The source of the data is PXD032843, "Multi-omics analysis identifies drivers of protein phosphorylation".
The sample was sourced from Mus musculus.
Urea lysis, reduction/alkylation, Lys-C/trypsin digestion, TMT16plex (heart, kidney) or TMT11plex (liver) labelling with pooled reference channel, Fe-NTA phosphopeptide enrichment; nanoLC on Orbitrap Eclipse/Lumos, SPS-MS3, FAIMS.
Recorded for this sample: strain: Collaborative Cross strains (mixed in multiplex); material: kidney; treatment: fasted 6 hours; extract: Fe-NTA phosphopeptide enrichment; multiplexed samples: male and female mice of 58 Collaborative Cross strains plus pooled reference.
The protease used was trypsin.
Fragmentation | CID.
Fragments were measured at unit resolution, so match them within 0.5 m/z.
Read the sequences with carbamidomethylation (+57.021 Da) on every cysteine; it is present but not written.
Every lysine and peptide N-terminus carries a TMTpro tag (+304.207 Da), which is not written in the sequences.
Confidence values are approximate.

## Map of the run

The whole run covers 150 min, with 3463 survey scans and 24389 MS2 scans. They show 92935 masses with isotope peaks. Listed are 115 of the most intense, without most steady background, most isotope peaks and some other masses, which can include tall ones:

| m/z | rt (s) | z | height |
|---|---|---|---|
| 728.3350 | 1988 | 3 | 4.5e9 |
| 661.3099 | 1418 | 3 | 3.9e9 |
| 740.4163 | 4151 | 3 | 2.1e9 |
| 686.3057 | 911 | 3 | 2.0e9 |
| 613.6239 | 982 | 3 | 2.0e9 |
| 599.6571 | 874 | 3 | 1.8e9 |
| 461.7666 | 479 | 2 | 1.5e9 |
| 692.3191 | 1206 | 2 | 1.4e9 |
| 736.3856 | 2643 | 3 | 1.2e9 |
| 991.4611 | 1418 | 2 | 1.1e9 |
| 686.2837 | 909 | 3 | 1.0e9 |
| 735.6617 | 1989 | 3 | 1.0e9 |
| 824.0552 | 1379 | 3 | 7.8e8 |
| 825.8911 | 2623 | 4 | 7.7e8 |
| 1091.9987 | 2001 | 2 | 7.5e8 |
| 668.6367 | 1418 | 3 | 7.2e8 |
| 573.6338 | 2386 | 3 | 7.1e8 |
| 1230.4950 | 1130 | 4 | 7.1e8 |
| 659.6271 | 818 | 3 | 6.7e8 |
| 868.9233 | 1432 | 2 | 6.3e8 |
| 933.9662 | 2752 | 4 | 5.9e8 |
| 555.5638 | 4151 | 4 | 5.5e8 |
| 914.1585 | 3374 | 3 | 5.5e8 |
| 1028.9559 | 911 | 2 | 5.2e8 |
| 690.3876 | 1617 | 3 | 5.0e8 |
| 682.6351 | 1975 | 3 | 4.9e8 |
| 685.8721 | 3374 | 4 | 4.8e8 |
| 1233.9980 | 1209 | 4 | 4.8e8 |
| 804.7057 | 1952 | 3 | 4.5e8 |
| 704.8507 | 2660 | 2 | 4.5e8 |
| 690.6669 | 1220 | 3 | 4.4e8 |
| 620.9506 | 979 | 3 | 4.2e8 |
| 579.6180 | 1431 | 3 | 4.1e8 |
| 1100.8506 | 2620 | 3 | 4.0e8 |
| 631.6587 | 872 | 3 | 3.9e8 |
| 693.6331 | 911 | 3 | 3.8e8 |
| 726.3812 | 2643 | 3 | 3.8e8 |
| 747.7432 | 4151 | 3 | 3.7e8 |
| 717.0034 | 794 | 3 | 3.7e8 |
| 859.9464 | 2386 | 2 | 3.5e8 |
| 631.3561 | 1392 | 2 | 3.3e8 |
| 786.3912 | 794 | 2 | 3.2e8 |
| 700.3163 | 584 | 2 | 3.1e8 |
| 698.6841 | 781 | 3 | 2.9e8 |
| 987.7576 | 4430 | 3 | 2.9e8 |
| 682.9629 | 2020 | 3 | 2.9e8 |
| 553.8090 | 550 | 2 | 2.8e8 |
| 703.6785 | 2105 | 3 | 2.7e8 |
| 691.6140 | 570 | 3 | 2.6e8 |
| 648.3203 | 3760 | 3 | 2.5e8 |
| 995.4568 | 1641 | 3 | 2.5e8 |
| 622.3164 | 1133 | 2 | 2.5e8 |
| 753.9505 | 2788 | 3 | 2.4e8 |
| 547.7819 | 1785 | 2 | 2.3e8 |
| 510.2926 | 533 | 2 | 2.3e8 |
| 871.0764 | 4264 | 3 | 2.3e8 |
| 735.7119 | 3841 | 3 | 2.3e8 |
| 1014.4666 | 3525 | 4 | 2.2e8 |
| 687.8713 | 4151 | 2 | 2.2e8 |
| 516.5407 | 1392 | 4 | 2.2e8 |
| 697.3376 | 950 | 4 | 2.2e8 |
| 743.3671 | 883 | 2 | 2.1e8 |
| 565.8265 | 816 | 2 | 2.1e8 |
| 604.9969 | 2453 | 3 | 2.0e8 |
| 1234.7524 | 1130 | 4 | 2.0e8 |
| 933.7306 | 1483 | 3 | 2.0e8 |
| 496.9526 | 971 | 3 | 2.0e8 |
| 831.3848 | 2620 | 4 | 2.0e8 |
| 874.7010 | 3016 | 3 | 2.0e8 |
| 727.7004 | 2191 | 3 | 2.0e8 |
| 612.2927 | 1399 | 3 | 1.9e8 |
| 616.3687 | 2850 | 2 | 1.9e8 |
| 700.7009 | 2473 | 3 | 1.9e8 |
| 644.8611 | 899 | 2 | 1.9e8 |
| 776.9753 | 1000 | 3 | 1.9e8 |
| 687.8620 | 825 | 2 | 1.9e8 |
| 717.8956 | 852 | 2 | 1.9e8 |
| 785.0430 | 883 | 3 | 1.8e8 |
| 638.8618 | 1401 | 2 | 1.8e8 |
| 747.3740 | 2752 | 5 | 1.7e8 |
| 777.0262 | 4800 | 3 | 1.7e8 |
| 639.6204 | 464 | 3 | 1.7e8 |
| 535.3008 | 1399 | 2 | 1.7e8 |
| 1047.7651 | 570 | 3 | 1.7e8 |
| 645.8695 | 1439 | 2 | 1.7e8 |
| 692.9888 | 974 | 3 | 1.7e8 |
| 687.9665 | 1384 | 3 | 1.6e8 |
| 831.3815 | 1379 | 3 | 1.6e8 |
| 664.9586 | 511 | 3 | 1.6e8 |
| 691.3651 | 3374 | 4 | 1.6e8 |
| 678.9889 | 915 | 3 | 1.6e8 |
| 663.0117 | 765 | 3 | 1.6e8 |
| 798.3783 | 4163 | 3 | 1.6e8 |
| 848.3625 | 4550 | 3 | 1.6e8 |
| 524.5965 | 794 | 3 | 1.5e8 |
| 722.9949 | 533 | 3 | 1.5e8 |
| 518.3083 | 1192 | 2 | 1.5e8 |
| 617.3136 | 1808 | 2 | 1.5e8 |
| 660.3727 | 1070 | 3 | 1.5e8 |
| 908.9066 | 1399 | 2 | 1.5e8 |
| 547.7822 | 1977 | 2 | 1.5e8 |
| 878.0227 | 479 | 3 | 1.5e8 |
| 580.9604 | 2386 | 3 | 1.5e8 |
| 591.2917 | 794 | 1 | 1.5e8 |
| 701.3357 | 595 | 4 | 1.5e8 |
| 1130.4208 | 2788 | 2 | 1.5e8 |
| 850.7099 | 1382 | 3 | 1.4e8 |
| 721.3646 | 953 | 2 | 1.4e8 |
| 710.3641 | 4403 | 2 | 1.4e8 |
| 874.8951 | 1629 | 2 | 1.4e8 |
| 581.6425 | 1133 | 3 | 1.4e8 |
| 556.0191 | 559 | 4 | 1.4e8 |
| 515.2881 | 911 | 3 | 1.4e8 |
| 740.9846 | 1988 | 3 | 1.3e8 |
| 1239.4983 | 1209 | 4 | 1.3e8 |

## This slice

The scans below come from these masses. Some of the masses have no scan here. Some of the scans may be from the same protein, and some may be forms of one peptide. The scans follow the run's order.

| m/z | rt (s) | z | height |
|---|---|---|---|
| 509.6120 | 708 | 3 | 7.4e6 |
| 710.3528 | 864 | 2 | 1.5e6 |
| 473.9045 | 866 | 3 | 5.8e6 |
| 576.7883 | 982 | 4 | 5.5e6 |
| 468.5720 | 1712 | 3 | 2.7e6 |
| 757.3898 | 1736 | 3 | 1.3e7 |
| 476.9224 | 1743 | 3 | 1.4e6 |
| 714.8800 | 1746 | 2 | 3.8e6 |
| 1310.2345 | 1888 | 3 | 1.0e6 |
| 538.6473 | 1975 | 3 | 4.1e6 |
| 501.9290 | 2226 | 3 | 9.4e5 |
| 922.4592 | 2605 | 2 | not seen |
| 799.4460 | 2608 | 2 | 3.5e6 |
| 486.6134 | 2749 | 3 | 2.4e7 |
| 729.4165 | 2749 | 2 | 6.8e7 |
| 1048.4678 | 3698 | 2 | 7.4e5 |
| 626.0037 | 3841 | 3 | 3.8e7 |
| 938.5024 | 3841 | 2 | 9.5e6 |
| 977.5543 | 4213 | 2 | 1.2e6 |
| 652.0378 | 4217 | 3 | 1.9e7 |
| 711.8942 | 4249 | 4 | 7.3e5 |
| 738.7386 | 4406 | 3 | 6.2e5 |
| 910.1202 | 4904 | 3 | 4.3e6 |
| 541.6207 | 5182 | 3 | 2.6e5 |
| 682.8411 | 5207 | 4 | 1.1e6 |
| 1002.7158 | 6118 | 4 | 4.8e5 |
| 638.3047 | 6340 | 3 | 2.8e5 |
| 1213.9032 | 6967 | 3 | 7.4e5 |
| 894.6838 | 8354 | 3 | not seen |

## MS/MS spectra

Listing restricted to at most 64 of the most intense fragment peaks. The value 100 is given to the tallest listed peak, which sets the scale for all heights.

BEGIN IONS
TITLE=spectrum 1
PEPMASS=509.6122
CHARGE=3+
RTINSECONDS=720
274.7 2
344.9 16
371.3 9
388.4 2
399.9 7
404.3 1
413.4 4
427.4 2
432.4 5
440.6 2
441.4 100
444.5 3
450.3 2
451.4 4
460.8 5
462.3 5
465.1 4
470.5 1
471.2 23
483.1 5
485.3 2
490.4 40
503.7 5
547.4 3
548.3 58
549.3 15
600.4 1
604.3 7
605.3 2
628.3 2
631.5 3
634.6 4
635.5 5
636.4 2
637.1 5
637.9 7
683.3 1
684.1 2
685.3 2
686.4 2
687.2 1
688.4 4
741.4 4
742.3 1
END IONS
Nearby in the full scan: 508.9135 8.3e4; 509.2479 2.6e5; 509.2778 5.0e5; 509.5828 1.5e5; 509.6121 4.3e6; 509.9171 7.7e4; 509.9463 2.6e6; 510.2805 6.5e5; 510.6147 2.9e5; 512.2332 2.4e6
Interpretation: VAEHGT[Phospho]PK, 0.80
What each peak is: 451.4 (y1); 548.3 (y2); 462.3 (y5²⁺); 604.3 (b3); 741.4 (b4); 371.3 (b4²⁺); 399.9 (b5²⁺); 490.4 (b6²⁺); 631.5 (y3-H3PO4); 688.4 (y4-H3PO4); 344.9 (y4-H3PO4²⁺); 413.4 (y5-H3PO4²⁺); 441.4 (b6-H3PO4²⁺); 549.3 (y2 M+1); 605.3 (b3 M+1); 742.3 (b4 M+1)

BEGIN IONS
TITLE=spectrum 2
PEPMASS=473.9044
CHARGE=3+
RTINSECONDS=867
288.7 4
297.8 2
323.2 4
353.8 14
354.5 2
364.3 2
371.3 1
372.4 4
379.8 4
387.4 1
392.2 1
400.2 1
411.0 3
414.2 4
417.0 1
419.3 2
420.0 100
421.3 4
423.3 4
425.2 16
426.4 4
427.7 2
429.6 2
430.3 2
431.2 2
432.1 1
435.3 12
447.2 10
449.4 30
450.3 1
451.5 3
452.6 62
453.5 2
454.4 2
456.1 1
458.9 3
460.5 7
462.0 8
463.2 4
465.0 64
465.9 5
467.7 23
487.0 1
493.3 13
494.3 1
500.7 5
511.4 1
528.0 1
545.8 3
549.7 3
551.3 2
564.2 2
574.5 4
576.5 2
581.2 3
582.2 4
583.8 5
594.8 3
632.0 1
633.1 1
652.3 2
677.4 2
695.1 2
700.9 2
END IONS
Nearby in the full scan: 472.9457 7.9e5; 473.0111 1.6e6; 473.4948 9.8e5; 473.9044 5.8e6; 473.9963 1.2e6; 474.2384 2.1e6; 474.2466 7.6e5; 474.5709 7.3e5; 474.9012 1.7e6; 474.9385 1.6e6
Interpretation: DRS[Phospho]LEIM[Oxidation]R, 0.99
From: Secreted phosphoprotein 24 (Spp2, Q8K1I3)
What each peak is: 435.3 (y3); 564.2 (y4); 677.4 (y5); 493.3 (b5²⁺); 323.2 (b3-H3PO4²⁺); 379.8 (b4-H3PO4²⁺); 574.5 (b7-H3PO4²⁺); 420.0 (b1 or b4-H2O²⁺)

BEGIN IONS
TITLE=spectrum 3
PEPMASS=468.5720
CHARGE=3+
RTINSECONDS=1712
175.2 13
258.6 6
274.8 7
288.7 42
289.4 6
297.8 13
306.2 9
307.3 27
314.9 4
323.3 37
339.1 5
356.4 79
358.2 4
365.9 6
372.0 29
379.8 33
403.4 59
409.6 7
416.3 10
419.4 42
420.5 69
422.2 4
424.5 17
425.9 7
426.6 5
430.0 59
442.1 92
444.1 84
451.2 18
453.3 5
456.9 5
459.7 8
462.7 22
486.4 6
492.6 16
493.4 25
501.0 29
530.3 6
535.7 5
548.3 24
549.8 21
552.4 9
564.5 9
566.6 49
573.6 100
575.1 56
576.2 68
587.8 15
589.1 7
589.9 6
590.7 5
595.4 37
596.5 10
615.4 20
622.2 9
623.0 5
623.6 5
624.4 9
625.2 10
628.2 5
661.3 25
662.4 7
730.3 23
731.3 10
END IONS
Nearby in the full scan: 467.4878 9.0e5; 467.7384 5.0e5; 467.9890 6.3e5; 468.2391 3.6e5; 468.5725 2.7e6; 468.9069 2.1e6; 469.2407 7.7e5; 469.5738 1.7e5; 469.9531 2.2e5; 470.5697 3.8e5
Against scan 2, the neutral mass is about 16.00 Da lighter. Moved by the same mass: scan 2's y3 to 419.4, y4 to 548.3, y5 to 661.3.
Interpretation: DRS[Phospho]LEIMR, 0.99
From: Secreted phosphoprotein 24 (Spp2, Q8K1I3)
What each peak is: 175.2 (y1); 306.2 (y2); 419.4 (y3); 548.3 (y4); 274.8 (y4²⁺); 661.3 (y5); 492.6 (y7²⁺); 288.7 (b2²⁺); 549.8 (b6²⁺); 615.4 (b7²⁺); 530.3 (y4-H2O); 365.9 (y6-H3PO4²⁺); 323.3 (b3-H3PO4²⁺); 379.8 (b4-H3PO4²⁺); 501.0 (b6-H3PO4²⁺); 566.6 (b7-H3PO4²⁺); 462.7 (parent-H2O³⁺); 662.4 (y5 M+1)

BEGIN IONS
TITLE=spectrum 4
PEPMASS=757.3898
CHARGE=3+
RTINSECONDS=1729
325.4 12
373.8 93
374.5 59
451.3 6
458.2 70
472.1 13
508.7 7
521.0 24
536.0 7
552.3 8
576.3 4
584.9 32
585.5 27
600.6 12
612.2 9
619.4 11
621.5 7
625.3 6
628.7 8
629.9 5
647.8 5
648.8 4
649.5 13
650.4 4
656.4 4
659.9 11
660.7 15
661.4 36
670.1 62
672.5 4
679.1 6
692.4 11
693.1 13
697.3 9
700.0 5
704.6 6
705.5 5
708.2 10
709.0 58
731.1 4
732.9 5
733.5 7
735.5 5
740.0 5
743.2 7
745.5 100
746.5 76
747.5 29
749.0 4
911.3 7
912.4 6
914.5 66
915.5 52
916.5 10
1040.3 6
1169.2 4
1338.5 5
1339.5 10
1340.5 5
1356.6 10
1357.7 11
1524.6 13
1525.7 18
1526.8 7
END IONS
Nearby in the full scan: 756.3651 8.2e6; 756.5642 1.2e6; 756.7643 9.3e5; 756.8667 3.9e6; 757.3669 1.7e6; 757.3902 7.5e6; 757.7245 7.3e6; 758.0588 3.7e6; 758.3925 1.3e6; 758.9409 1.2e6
Interpretation: S[Phospho]PPSSAEQSTPAPPTK, 0.75; else SPPSS[Phospho]AEQSTPAPPTK, 0.10; else SPPS[Phospho]SAEQSTPAPPTK, 0.10
From: Ladinin-1 (Lad1, P57016)
What each peak is for the first candidate: 451.3 (y1); 552.3 (y2); 649.5 (y3); 325.4 (y3²⁺); 746.5 (y4); 373.8 (y4²⁺); 914.5 (y6); 472.1 (b1); 911.3 (b6); 1040.3 (b7); 521.0 (b7²⁺); 584.9 (b8²⁺); 1356.6 (b10); 1524.6 (b12); 536.0 (b8-H3PO4²⁺); 619.4 (b9-H2O²⁺); 1338.5 (b10-H2O); 650.4 (y3 M+1); 747.5 (y4 M+1)

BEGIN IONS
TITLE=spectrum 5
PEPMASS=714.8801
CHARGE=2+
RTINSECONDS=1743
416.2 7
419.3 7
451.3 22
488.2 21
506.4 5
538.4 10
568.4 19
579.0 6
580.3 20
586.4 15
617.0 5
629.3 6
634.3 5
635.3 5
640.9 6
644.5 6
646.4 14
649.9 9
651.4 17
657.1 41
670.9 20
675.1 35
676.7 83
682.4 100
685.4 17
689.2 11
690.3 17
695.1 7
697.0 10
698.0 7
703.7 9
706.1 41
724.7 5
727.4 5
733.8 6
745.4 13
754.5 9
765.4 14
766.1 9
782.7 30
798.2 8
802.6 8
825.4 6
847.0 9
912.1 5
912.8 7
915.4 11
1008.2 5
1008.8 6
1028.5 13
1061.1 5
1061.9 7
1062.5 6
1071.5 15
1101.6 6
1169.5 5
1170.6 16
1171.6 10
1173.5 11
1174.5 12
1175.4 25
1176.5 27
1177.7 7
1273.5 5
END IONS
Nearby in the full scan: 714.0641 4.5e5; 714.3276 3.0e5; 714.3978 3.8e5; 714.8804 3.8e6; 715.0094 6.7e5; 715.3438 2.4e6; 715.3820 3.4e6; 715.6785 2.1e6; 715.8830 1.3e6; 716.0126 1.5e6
Interpretation: NSAS[Phospho]VGIIQR, 0.90; else NS[Phospho]ASVGIIQR, 0.10
From: Glycerol-3-phosphate acyltransferase 3 (Gpat3, Q8C0N2)
What each peak is for the first candidate: 416.2 (y3); 586.4 (y5); 685.4 (y6); 419.3 (b1); 506.4 (b2); 754.5 (y7-H3PO4); 488.2 (b2-H2O); 646.4 (b4-H3PO4); 727.4 (b4-NH3); 745.4 (b5-H3PO4); 915.4 (b7-H3PO4); 1028.5 (b8-H3PO4); 706.1 (parent-H2O²⁺)

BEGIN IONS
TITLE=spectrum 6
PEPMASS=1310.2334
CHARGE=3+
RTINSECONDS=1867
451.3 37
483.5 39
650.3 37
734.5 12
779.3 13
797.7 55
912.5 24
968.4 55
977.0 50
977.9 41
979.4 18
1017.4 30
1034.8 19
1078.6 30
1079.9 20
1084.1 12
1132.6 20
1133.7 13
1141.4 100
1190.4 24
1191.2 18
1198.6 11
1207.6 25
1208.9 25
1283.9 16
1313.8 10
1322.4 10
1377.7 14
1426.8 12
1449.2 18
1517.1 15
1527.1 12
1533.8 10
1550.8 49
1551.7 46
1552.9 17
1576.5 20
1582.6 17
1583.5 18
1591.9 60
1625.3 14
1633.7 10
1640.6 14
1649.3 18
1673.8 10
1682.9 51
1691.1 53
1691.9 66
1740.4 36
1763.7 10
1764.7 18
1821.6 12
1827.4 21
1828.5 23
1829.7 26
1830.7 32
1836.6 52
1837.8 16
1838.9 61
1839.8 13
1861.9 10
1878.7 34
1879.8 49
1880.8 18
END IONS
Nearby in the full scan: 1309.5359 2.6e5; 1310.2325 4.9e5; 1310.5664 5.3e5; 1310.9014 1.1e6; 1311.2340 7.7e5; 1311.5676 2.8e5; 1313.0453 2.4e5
Interpretation: TEDESLVENNDNVDETEGS[Phospho]EEEDRENDK, 0.80; else TEDESLVENNDNVDET[Phospho]EGSEEEDRENDK, 0.20
From: Isoform 2 of Nuclear autoantigenic sperm protein (Nasp, Q99MD9-2)
What each peak is for the first candidate: 451.3 (y1); 483.5 (y5²⁺); 734.5 (y9²⁺); 1691.9 (y11); 1190.4 (y17²⁺); 1640.6 (y25²⁺); 650.3 (b3); 779.3 (b4); 979.4 (b6); 1078.6 (b7); 1207.6 (b8); 1550.8 (b11); 1763.7 (b13); 1625.3 (b25²⁺); 912.5 (y13-H3PO4²⁺); 977.0 (y14-H3PO4²⁺); 1198.6 (y18-H3PO4²⁺); 1426.8 (y22-H3PO4²⁺); 1533.8 (b11-NH3); 1861.9 (b14-NH3); 1691.1 (b27-H3PO4²⁺); 1551.7 (b11 M+1)

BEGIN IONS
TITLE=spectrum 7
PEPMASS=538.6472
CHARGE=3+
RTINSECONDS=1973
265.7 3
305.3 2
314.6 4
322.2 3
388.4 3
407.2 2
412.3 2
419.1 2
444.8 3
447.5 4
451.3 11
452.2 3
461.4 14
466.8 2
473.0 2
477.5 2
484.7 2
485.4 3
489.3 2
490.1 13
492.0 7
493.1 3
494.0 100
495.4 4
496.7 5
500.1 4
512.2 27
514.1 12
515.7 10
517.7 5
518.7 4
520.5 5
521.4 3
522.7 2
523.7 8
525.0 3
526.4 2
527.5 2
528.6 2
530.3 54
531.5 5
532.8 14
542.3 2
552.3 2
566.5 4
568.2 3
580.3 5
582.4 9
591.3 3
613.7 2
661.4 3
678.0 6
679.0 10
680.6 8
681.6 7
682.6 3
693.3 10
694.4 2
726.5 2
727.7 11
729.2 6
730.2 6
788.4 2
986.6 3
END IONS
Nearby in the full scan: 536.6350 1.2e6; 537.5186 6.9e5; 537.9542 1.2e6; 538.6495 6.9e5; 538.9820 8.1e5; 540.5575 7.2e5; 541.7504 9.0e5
Interpretation: RS[Phospho]PPVLEK, 0.40
From: Ladinin-1 (Lad1, P57016), if the peptide is right
What each peak is: 451.3 (y1); 580.3 (y2); 693.3 (y3); 986.6 (y6); 494.0 (y6²⁺); 517.7 (b6²⁺); 582.4 (b7²⁺); 530.3 (b2-H3PO4); 265.7 (b2-H3PO4²⁺); 461.4 (b1 or b5²⁺); 532.8 (parent-H2O³⁺); 452.2 (y1 M+1); 694.4 (y3 M+1)

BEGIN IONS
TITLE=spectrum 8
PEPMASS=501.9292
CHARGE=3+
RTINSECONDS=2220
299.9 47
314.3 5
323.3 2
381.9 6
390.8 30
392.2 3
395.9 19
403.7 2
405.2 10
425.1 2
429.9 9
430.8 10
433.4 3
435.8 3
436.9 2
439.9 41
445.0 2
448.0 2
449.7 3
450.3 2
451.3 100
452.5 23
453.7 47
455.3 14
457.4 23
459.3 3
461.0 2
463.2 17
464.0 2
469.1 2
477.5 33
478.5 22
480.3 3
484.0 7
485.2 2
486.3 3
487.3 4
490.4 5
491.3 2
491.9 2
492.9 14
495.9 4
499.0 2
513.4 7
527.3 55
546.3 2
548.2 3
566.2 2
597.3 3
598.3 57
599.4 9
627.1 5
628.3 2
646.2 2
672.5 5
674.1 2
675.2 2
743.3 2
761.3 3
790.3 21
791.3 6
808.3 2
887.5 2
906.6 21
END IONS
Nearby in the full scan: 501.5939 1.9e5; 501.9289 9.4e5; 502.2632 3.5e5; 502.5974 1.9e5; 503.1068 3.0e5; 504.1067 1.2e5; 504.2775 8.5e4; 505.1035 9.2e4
Interpretation: SSS[Phospho]PYFK, 0.65; else GDS[Phospho]VYFK, 0.25; else SS[Phospho]SPYFK, 0.10
From: Kelch-like protein 38 (Klhl38, Q8BSF5) (or a close relative), if the peptide is right
What each peak is for the first candidate: 451.3 (y1); 598.3 (y2); 299.9 (y2²⁺); 429.9 (y4²⁺); 513.4 (y5²⁺); 392.2 (b1); 646.2 (b3); 743.3 (b4); 906.6 (b5); 453.7 (b5²⁺); 527.3 (b6²⁺); 323.3 (b4-H3PO4²⁺); 808.3 (b5-H3PO4); 405.2 (b5-H3PO4²⁺); 452.5 (y1 M+1); 599.4 (y2 M+1)

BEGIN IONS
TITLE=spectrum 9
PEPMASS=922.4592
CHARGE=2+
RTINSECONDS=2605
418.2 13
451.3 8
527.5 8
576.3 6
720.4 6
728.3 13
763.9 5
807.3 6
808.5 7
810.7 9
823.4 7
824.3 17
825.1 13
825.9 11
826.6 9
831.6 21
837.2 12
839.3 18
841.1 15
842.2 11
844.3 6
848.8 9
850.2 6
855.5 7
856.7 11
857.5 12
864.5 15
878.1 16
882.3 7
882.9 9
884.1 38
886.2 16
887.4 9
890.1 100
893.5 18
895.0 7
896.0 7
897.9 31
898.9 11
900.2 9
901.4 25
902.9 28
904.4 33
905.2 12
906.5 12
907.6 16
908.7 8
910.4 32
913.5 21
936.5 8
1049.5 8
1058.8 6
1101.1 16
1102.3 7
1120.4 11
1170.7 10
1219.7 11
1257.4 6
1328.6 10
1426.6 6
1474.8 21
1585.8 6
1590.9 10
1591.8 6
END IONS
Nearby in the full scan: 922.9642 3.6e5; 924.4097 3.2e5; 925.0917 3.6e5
Interpretation: LASGSSELAVGES[Phospho]PR, 0.99
From: Sorting nexin 7 (Snx7, F8WI30)
What each peak is: 1426.6 (y14); 418.2 (b1); 576.3 (b3); 720.4 (b5); 807.3 (b6); 936.5 (b7); 1049.5 (b8); 1120.4 (b9); 1219.7 (b10); 1170.7 (y12-H3PO4); 1257.4 (y13-H3PO4); 1328.6 (y14-H3PO4); 1474.8 (b13-H3PO4); 913.5 (parent-H2O²⁺)

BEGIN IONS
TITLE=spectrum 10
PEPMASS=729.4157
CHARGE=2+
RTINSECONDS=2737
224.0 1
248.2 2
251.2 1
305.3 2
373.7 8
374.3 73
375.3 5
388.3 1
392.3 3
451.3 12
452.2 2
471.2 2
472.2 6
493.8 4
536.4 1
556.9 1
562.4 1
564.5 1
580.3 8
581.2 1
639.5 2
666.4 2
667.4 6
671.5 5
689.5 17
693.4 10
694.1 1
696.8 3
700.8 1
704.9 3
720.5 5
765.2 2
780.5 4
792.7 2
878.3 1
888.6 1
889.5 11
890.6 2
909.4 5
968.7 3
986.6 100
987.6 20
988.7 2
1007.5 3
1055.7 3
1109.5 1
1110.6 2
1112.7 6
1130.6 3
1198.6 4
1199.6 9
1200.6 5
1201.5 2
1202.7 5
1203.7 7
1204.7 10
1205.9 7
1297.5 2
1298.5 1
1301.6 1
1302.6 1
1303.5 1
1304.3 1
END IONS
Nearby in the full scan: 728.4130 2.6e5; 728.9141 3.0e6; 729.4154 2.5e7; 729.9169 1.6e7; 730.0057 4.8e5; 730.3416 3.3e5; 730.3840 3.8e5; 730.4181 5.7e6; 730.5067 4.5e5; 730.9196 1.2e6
Interpretation: S[Phospho]PPVLEK, 0.99
From: Ladinin-1 (Lad1, P57016)
What each peak is: 451.3 (y1); 580.3 (y2); 693.4 (y3); 889.5 (y5); 986.6 (y6); 493.8 (y6²⁺); 472.2 (b1); 666.4 (b3); 1007.5 (b6); 968.7 (y6-H2O); 471.2 (b2-H3PO4); 667.4 (b4-H3PO4); 780.5 (b5-H3PO4); 909.4 (b6-H3PO4); 720.5 (parent-H2O²⁺); 452.2 (y1 M+1); 581.2 (y2 M+1); 890.6 (y5 M+1); 987.6 (y6 M+1)

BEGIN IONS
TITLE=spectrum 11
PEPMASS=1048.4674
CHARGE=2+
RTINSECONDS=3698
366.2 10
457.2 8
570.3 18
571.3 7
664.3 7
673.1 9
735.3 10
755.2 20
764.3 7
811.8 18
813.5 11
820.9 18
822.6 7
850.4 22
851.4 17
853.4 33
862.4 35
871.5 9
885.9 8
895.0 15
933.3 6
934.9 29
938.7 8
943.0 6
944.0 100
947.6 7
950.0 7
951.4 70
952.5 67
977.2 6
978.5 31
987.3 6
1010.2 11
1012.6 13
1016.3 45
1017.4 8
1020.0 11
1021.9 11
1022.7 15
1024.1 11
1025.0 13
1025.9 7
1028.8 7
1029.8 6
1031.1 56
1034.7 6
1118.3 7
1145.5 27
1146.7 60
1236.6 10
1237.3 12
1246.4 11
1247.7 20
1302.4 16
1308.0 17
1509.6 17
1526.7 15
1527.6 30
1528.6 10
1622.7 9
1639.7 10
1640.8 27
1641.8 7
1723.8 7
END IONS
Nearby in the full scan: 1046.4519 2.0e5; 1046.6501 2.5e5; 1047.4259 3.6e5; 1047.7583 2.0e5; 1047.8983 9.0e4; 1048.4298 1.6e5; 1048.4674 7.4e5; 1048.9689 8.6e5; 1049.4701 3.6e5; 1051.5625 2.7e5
Interpretation: DEDADTPS[Phospho]PTLLTYSS, 0.80; else DEDADTPSPT[Phospho]LLTYSS, 0.05
From: Ladinin-1 (Lad1, P57016)
What each peak is for the first candidate: 457.2 (y4); 570.3 (y5); 1145.5 (y10); 1246.4 (y11); 664.3 (b3); 735.3 (b4); 850.4 (b5); 951.4 (b6); 1526.7 (b11); 1639.7 (b12); 933.3 (b6-H2O); 1723.8 (b13-NH3); 571.3 (y5 M+1)

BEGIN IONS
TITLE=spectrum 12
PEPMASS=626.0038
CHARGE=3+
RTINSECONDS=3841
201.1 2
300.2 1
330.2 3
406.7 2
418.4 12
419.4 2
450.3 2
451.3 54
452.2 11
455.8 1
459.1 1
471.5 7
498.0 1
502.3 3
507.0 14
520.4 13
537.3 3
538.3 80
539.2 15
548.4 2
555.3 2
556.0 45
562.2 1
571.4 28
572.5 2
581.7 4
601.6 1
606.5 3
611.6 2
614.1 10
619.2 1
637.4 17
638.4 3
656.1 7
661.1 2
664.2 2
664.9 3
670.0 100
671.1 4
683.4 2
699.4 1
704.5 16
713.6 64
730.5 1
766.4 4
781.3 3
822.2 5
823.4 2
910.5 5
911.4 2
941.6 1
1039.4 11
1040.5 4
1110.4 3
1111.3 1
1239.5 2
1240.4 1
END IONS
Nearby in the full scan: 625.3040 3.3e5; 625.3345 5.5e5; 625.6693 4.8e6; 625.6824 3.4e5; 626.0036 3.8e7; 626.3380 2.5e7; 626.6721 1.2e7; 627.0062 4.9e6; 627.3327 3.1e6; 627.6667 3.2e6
Interpretation: LPS[Phospho]VEEAEVSK, 0.99
From: Ladinin-1 (Lad1, P57016)
What each peak is: 451.3 (y1); 538.3 (y2); 637.4 (y3); 766.4 (y4); 548.4 (y7²⁺); 418.4 (b1); 781.3 (b4); 910.5 (b5); 1039.4 (b6); 556.0 (b7²⁺); 1239.5 (b8); 670.0 (b9²⁺); 713.6 (b10²⁺); 683.4 (b4-H3PO4); 941.6 (b6-H3PO4); 471.5 (b6-H3PO4²⁺); 507.0 (b7-H3PO4²⁺); 571.4 (b8-H3PO4²⁺); 704.5 (b10-H2O²⁺); 520.4 (b6²⁺ or y2-H2O); 452.2 (y1 M+1); 539.2 (y2 M+1); 638.4 (y3 M+1); 911.4 (b5 M+1); 1040.5 (b6 M+1); 1240.4 (b8 M+1)

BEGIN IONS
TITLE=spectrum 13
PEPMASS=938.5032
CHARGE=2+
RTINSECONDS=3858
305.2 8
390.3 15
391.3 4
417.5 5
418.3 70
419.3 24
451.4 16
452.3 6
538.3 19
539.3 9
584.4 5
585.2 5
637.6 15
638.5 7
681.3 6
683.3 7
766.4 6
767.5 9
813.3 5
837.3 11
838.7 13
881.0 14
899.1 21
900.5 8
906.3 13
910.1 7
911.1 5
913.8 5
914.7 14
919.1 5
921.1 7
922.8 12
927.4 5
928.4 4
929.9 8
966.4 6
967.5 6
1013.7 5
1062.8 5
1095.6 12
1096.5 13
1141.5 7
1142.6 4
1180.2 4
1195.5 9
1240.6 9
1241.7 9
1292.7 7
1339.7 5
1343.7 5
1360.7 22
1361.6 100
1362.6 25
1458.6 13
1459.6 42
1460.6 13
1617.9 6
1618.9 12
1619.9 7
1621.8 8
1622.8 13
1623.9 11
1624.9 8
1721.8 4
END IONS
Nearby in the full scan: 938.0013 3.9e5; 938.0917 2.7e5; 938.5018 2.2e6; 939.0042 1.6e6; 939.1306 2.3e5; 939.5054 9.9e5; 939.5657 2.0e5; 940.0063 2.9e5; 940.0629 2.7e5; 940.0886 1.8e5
Same neutral mass as scan 12, in a different charge state and at about the same time. Recurring here: that scan's b1, y1, y2, y3 and y4.
Interpretation: LPS[Phospho]VEEAEVSK, 0.99
From: Ladinin-1 (Lad1, P57016)
What each peak is: 451.4 (y1); 538.3 (y2); 637.6 (y3); 766.4 (y4); 837.3 (y5); 966.4 (y6); 1095.6 (y7); 1361.6 (y9); 1458.6 (y10); 418.3 (b1); 1343.7 (y9-H2O); 1360.7 (y10-H3PO4); 584.4 (b3-H3PO4); 683.3 (b4-H3PO4); 1141.5 (b8-H3PO4); 1240.6 (b9-H3PO4); 390.3 (a1); 419.3 (b1 M+1); 452.3 (y1 M+1); 539.3 (y2 M+1); 638.5 (y3 M+1); 1142.6 (b8-H3PO4 M+1); 1362.6 (y9 M+1)

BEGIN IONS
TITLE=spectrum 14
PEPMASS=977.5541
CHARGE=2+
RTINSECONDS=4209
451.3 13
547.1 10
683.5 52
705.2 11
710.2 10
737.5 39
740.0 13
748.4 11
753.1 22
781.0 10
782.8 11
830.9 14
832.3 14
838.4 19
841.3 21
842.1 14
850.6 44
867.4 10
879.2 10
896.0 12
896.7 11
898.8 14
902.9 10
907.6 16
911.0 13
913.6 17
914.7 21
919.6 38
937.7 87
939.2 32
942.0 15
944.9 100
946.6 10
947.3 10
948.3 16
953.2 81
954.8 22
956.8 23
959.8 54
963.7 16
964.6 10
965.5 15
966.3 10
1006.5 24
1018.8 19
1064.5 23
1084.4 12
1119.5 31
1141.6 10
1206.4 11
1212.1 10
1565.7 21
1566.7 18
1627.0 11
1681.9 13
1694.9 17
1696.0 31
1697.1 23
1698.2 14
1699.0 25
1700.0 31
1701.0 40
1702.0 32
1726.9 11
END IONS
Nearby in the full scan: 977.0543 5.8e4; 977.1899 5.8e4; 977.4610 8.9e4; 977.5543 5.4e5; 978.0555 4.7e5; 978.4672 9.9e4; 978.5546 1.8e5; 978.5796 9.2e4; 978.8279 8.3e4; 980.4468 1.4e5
Interpretation: KLS[Phospho]VGAYVSSVR, 0.99
From: SEC23-interacting protein (Sec23ip, Q6NZC7)
What each peak is: 547.1 (y5); 710.2 (y6); 838.4 (y8); 937.7 (y9); 737.5 (b1); 850.6 (b2); 1006.5 (y10-H3PO4); 1119.5 (y11-H3PO4); 919.6 (b3-H3PO4); 1018.8 (b4-H3PO4); 705.2 (b8-H3PO4²⁺); 1681.9 (b11-H3PO4)

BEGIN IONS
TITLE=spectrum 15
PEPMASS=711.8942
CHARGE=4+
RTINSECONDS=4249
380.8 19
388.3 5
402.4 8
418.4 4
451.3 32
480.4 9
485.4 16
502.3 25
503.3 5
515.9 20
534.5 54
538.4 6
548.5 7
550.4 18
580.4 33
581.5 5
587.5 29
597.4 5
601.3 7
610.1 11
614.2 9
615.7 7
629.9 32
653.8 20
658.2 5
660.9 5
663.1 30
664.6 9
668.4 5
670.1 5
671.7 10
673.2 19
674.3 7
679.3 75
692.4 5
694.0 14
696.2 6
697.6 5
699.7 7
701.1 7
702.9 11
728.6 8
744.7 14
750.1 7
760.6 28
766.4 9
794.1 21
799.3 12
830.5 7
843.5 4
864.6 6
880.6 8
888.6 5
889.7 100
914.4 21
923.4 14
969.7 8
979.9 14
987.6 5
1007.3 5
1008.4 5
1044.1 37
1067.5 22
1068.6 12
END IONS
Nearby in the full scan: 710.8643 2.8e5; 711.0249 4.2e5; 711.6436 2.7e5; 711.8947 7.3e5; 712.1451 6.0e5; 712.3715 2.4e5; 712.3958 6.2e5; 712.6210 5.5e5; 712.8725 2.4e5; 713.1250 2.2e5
Compared with scan 13, this peptide measures about 968.56 Da heavier. The peaks in common include scan 13's b1, y1 and y2.
Interpretation: LPSVEEAEVSKPS[Phospho]PPASK, 0.90; else LPSVEEAEVSKPSPPAS[Phospho]K, 0.10
From: Ladinin-1 (Lad1, P57016)
What each peak is for the first candidate: 451.3 (y1); 538.4 (y2); 1067.5 (y7); 534.5 (y7²⁺); 794.1 (y9²⁺); 843.5 (y10²⁺); 418.4 (b1); 830.5 (b5); 480.4 (b6²⁺); 580.4 (b8²⁺); 629.9 (b9²⁺); 889.7 (b11²⁺); 969.7 (y7-H3PO4); 485.4 (y7-H3PO4²⁺); 664.6 (b10-H2O²⁺); 880.6 (b11-H2O²⁺); 1068.6 (y7 M+1)

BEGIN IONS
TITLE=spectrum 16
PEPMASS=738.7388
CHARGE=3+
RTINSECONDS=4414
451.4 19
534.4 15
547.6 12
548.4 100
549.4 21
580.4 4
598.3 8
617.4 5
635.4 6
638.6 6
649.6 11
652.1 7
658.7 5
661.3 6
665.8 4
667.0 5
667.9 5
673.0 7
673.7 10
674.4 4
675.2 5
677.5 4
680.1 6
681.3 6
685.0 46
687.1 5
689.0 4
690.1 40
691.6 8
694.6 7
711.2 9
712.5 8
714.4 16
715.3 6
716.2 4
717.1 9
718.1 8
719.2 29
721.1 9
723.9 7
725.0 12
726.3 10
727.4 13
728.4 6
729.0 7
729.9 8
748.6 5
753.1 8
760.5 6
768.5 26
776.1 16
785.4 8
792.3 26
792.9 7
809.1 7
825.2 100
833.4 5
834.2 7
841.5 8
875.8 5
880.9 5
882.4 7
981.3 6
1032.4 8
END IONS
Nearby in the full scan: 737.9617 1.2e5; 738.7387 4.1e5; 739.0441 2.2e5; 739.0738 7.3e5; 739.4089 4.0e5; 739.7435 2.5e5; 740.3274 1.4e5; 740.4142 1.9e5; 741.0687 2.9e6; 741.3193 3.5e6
Interpretation: QQGVDSLS[Phospho]PVASLPK, 0.85; else QQGVDS[Phospho]LSPVASLPK, 0.05
From: Zinc finger MYM-type protein 2 (Zmym2, Q9CU65) (or a close relative)
What each peak is for the first candidate: 451.4 (y1); 548.4 (y2); 661.3 (y3); 748.6 (y4); 1032.4 (b7); 649.6 (b10-H3PO4²⁺); 685.0 (b11-H3PO4²⁺); 725.0 (b11-H2O²⁺); 768.5 (b12-H2O²⁺); 825.2 (b13-H2O²⁺); 549.4 (y2 M+1)

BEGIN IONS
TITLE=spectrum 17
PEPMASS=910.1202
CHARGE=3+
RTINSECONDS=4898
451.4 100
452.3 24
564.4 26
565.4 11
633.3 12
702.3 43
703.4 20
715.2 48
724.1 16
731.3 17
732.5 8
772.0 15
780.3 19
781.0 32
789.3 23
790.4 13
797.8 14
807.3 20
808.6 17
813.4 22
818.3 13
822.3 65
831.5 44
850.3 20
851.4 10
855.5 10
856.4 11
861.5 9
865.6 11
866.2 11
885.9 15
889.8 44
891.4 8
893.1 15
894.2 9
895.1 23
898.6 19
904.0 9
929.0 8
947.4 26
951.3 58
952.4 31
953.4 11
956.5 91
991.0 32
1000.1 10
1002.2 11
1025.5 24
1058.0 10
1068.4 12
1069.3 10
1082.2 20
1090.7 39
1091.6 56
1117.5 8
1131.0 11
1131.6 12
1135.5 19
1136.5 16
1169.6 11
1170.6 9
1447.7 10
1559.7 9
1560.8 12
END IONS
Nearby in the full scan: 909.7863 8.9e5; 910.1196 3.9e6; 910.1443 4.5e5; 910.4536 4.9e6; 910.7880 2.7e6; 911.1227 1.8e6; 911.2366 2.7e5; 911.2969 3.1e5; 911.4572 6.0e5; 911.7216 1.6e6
Interpretation: DEDADTPSPTLLTYSSS[Phospho]LK, 0.85; else DEDADTPSPTLLTYSS[Phospho]SLK, 0.10
From: Ladinin-1 (Lad1, P57016)
What each peak is for the first candidate: 451.4 (y1); 564.4 (y2); 731.3 (y3); 818.3 (y4); 1068.4 (y6); 1169.6 (y7); 797.8 (y11²⁺); 889.8 (y13²⁺); 850.3 (b5); 951.3 (b6); 1135.5 (b8); 724.1 (b11²⁺); 1559.7 (b12); 780.3 (b12²⁺); 633.3 (y3-H3PO4); 807.3 (y5-H3PO4); 1117.5 (b8-H2O); 715.2 (b11-H2O²⁺); 1090.7 (y17²⁺ or b18-H3PO4²⁺); 452.3 (y1 M+1); 565.4 (y2 M+1); 732.5 (y3 M+1); 851.4 (b5 M+1); 952.4 (b6 M+1); 1069.3 (y6 M+1); 1136.5 (b8 M+1); 1170.6 (y7 M+1)

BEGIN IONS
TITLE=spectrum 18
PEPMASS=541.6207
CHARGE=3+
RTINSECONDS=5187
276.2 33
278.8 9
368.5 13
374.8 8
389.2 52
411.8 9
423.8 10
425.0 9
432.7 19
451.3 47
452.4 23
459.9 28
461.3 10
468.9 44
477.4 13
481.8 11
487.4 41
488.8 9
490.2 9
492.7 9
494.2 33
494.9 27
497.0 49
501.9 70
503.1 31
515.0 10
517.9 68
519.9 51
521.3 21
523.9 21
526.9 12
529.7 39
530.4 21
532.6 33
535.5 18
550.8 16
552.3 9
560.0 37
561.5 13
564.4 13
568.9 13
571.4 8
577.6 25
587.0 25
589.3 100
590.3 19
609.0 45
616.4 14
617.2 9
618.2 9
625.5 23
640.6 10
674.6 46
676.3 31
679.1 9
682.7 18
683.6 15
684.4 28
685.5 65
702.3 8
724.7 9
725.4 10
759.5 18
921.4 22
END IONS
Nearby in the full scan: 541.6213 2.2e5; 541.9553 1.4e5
Interpretation: ASS[Phospho]FSGISILTR, 0.45; else AS[Phospho]SFSGISILTR, 0.45; else ASSFS[Phospho]GISILTR, 0.10
From: R3H domain-containing protein 2 (R3hdm2, Q80TM6)
What each peak is for the first candidate: 276.2 (y2); 389.2 (y3); 589.3 (y5); 702.3 (y6); 759.5 (y7); 423.8 (y8²⁺); 921.4 (b6); 461.3 (b6²⁺); 517.9 (b7²⁺); 561.5 (b8²⁺); 674.6 (b10²⁺); 571.4 (y5-H2O); 468.9 (b7-H3PO4²⁺); 568.9 (b9-H3PO4²⁺); 609.0 (b9-H2O²⁺); 625.5 (b10-H3PO4²⁺); 590.3 (y5 M+1)

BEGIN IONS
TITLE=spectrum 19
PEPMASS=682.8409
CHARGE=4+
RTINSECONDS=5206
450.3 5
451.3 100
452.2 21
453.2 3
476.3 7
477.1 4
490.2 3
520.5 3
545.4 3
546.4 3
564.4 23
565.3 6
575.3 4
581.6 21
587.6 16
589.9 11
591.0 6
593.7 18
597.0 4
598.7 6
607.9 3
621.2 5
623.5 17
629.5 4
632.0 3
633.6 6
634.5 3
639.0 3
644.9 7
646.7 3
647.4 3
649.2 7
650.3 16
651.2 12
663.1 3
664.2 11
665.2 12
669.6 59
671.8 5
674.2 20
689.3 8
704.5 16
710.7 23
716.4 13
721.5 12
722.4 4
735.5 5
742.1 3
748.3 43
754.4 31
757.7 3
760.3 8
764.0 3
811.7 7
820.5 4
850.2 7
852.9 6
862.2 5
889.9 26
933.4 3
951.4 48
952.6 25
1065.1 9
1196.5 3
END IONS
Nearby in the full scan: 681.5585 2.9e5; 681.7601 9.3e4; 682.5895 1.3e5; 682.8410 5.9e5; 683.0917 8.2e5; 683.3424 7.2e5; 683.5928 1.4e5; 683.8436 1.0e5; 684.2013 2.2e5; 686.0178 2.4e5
The same neutral mass as scan 17, in a different charge state, but 5 min later. A modification may sit on another residue here, which would move the fragments between the two sites. The peaks in common include that scan's b6, y1, y2 and y13²⁺.
Interpretation: DEDADTPS[Phospho]PTLLTYSSSLK, 0.75; else DEDADTPSPT[Phospho]LLTYSSSLK, 0.10
From: Ladinin-1 (Lad1, P57016)
What each peak is for the first candidate: 451.3 (y1); 564.4 (y2); 889.9 (y13²⁺); 664.2 (b3); 951.4 (b6); 820.5 (b12²⁺); 546.4 (y2-H2O); 933.4 (b6-H2O); 607.9 (b9-H3PO4²⁺); 452.2 (y1 M+1); 565.3 (y2 M+1)

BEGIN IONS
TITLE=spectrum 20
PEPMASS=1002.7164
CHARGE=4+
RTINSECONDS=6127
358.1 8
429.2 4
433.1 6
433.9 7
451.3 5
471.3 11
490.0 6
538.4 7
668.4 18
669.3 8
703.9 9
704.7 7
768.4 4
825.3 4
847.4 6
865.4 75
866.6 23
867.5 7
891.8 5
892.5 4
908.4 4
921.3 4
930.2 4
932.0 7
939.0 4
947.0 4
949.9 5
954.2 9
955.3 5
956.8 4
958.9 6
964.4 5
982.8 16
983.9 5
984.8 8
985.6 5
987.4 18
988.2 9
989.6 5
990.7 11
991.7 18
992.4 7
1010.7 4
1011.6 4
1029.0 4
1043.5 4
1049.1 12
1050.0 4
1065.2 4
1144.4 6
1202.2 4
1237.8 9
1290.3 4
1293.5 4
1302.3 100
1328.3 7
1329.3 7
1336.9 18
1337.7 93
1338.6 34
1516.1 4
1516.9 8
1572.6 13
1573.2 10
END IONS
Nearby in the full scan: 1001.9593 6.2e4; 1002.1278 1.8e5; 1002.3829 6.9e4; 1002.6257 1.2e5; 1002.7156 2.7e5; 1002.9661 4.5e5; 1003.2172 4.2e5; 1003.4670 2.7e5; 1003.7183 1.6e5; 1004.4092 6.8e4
Interpretation: TVPT[Phospho]EMQFLASSEGGHTEDAEAPMELPDDSK, 0.30; else TVPTEMQFLASS[Phospho]EGGHTEDAEAPMELPDDSK, 0.20; else TVPTEMQFLAS[Phospho]SEGGHTEDAEAPMELPDDSK, 0.20; else T[Phospho]VPTEMQFLASSEGGHTEDAEAPMELPDDSK, 0.15
From: Na(+)/dicarboxylate cotransporter 3 (Slc13a3, Q91Y63)
What each peak is for the first candidate: 451.3 (y1); 538.4 (y2); 865.4 (y5); 668.4 (y9²⁺); 703.9 (y10²⁺); 1043.5 (b6); 1029.0 (b16²⁺); 847.4 (y5-H2O); 1572.6 (b26²⁺ or b11-NH3); 866.6 (y5 M+1)

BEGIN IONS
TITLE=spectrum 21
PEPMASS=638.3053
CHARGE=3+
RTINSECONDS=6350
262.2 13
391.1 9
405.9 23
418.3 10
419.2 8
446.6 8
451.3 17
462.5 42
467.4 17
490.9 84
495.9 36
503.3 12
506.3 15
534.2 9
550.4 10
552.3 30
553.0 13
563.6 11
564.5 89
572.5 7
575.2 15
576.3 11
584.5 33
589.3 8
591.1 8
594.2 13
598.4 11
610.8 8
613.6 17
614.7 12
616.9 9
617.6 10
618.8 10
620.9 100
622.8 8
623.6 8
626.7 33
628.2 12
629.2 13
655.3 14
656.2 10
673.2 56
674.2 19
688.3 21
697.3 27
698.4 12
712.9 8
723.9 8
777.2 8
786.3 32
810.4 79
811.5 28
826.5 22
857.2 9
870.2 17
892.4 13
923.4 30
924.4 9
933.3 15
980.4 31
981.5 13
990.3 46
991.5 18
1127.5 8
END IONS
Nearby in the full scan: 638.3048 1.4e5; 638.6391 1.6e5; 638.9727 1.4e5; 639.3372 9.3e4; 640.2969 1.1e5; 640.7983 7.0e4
Interpretation: NDYLLGFLS[Phospho]DESR, 0.99
From: Secreted phosphoprotein 24 (Spp2, Q8K1I3)
What each peak is: 262.2 (y2); 391.1 (y3); 673.2 (y5); 786.3 (y6); 933.3 (y7); 467.4 (y7²⁺); 990.3 (y8); 495.9 (y8²⁺); 552.3 (y9²⁺); 419.2 (b1); 534.2 (b2); 697.3 (b3); 810.4 (b4); 923.4 (b5); 980.4 (b6); 490.9 (b6²⁺); 1127.5 (b7); 564.5 (b7²⁺); 620.9 (b8²⁺); 826.5 (b11²⁺); 870.2 (b12²⁺); 575.2 (y5-H3PO4); 418.3 (y7-H3PO4²⁺); 892.4 (y8-H3PO4); 446.6 (y8-H3PO4²⁺); 503.3 (y9-H3PO4²⁺); 655.3 (b9-H3PO4²⁺); 712.9 (b10-H3PO4²⁺); 506.3 (y4 or a2); 674.2 (y5 M+1); 698.4 (b3 M+1); 811.5 (b4 M+1); 924.4 (b5 M+1); 981.5 (b6 M+1); 991.5 (y8 M+1)

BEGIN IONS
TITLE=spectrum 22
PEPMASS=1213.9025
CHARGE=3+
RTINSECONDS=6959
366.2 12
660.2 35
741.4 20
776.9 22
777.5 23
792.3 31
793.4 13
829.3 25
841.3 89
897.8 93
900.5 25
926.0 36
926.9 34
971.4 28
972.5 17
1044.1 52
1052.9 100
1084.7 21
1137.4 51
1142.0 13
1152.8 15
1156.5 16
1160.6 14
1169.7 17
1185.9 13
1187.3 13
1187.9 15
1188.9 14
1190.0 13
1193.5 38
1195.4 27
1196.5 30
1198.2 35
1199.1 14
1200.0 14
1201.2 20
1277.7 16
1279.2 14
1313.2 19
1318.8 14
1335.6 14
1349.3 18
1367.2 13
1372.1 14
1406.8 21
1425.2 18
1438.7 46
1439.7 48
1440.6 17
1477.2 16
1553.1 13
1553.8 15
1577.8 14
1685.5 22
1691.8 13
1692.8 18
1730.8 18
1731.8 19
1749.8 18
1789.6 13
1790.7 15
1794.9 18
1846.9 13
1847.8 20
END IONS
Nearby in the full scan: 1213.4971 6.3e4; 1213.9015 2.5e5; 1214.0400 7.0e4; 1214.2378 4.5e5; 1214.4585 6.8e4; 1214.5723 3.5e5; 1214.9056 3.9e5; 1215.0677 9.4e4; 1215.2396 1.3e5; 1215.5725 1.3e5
Interpretation: DSLGDFIEHYAQLGPSS[Phospho]PEQLAAGAEEGGGPR, 0.80; else DSLGDFIEHYAQLGPS[Phospho]SPEQLAAGAEEGGGPR, 0.10
From: Transcriptional regulator protein Pur-beta (Purb, O35295)
What each peak is for the first candidate: 829.3 (y9); 900.5 (y10); 971.4 (y11); 1084.7 (y12); 1438.7 (y15); 1692.8 (y17); 1789.6 (y18); 1846.9 (y19); 792.3 (b5); 660.2 (b9²⁺); 741.4 (b10²⁺); 776.9 (b11²⁺); 841.3 (b12²⁺); 897.8 (b13²⁺); 926.0 (b14²⁺); 1335.6 (b21²⁺); 1691.8 (y18-H3PO4); 1052.9 (b17-H3PO4²⁺); 793.4 (b5 M+1); 972.5 (y11 M+1); 1439.7 (y15 M+1); 1790.7 (y18 M+1)

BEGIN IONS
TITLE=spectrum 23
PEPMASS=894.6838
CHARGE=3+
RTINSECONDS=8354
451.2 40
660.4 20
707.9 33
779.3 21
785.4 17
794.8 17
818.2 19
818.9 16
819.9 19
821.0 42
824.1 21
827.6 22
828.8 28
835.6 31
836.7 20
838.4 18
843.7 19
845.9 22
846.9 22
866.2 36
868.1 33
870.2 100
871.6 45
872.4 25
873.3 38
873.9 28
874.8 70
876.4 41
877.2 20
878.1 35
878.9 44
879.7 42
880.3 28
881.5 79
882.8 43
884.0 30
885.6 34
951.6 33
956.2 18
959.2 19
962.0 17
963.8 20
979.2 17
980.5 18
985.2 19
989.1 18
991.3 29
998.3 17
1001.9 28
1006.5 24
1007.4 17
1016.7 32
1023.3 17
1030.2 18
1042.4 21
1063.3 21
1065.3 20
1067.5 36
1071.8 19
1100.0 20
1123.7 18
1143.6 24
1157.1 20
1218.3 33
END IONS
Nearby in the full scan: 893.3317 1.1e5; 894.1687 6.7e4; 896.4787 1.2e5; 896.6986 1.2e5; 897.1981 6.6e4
Interpretation: unknown

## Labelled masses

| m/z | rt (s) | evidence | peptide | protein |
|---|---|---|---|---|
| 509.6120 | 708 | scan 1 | VAEHGT[Phospho]PK (uncertain) | - |
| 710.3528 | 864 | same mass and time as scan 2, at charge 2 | DRS[Phospho]LEIM[Oxidation]R | Spp2 |
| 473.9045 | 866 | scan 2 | DRS[Phospho]LEIM[Oxidation]R | Spp2 |
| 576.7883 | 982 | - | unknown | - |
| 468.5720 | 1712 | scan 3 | DRS[Phospho]LEIMR | Spp2 |
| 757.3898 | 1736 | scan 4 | S[Phospho]PPSSAEQSTPAPPTK (site uncertain) | Lad1 |
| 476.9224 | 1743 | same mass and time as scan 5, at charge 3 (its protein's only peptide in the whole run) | NSAS[Phospho]VGIIQR (site uncertain) | Gpat3 (rests on one peptide) |
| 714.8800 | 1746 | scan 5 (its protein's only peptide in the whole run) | NSAS[Phospho]VGIIQR (site uncertain) | Gpat3 (rests on one peptide) |
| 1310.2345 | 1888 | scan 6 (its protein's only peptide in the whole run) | TEDESLVENNDNVDETEGS[Phospho]EEEDRENDK (site uncertain) | Nasp (rests on one peptide) |
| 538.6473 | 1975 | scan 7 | RS[Phospho]PPVLEK (only a guess) | Lad1, if the peptide is right |
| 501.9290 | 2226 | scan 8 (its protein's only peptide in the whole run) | SSS[Phospho]PYFK (uncertain) | Klhl38 (or a close relative), if the peptide is right (rests on one peptide) |
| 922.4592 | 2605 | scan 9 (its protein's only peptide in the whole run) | LASGSSELAVGES[Phospho]PR | Snx7 (rests on one peptide) |
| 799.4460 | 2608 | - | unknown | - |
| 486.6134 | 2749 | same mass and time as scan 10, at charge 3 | S[Phospho]PPVLEK | Lad1 |
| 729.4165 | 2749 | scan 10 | S[Phospho]PPVLEK | Lad1 |
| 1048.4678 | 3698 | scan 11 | DEDADTPS[Phospho]PTLLTYSS (site uncertain) | Lad1 |
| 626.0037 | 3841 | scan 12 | LPS[Phospho]VEEAEVSK | Lad1 |
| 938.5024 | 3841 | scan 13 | LPS[Phospho]VEEAEVSK | Lad1 |
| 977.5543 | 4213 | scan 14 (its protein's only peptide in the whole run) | KLS[Phospho]VGAYVSSVR | Sec23ip (rests on one peptide) |
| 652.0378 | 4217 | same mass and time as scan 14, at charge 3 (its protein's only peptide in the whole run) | KLS[Phospho]VGAYVSSVR | Sec23ip (rests on one peptide) |
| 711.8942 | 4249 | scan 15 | LPSVEEAEVSKPS[Phospho]PPASK (site uncertain) | Lad1 |
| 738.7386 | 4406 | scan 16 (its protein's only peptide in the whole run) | QQGVDSLS[Phospho]PVASLPK (site uncertain) | Zmym2 (or a close relative) (rests on one peptide) |
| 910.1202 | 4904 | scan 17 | DEDADTPSPTLLTYSSS[Phospho]LK (site uncertain) | Lad1 |
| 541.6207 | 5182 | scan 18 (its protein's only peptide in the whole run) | ASS[Phospho]FSGISILTR (site uncertain) | R3hdm2 (rests on one peptide) |
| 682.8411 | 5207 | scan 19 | DEDADTPS[Phospho]PTLLTYSSSLK (site uncertain) | Lad1 |
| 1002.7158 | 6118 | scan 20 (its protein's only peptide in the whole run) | TVPT[Phospho]EMQFLASSEGGHTEDAEAPMELPDDSK (site uncertain) | Slc13a3 (rests on one peptide) |
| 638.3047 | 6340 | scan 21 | NDYLLGFLS[Phospho]DESR | Spp2 |
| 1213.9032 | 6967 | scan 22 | DSLGDFIEHYAQLGPSS[Phospho]PEQLAAGAEEGGGPR (site uncertain) | Purb |
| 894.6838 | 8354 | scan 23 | unknown | - |

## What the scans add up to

- Scans 2, 3 and 21: 2 peptides of Secreted phosphoprotein 24 (Spp2, Q8K1I3). These scans cover residues 154-166 and 172-179 of its 203 residues.
- Scans 4, 10, 11, 12, 13, 15, 17 and 19: 6 peptides of Ladinin-1 (Lad1, P57016). These scans cover residues 60-77, 259-265, 328-343 and 360-378 of its 528 residues. Scan 7 may belong here too.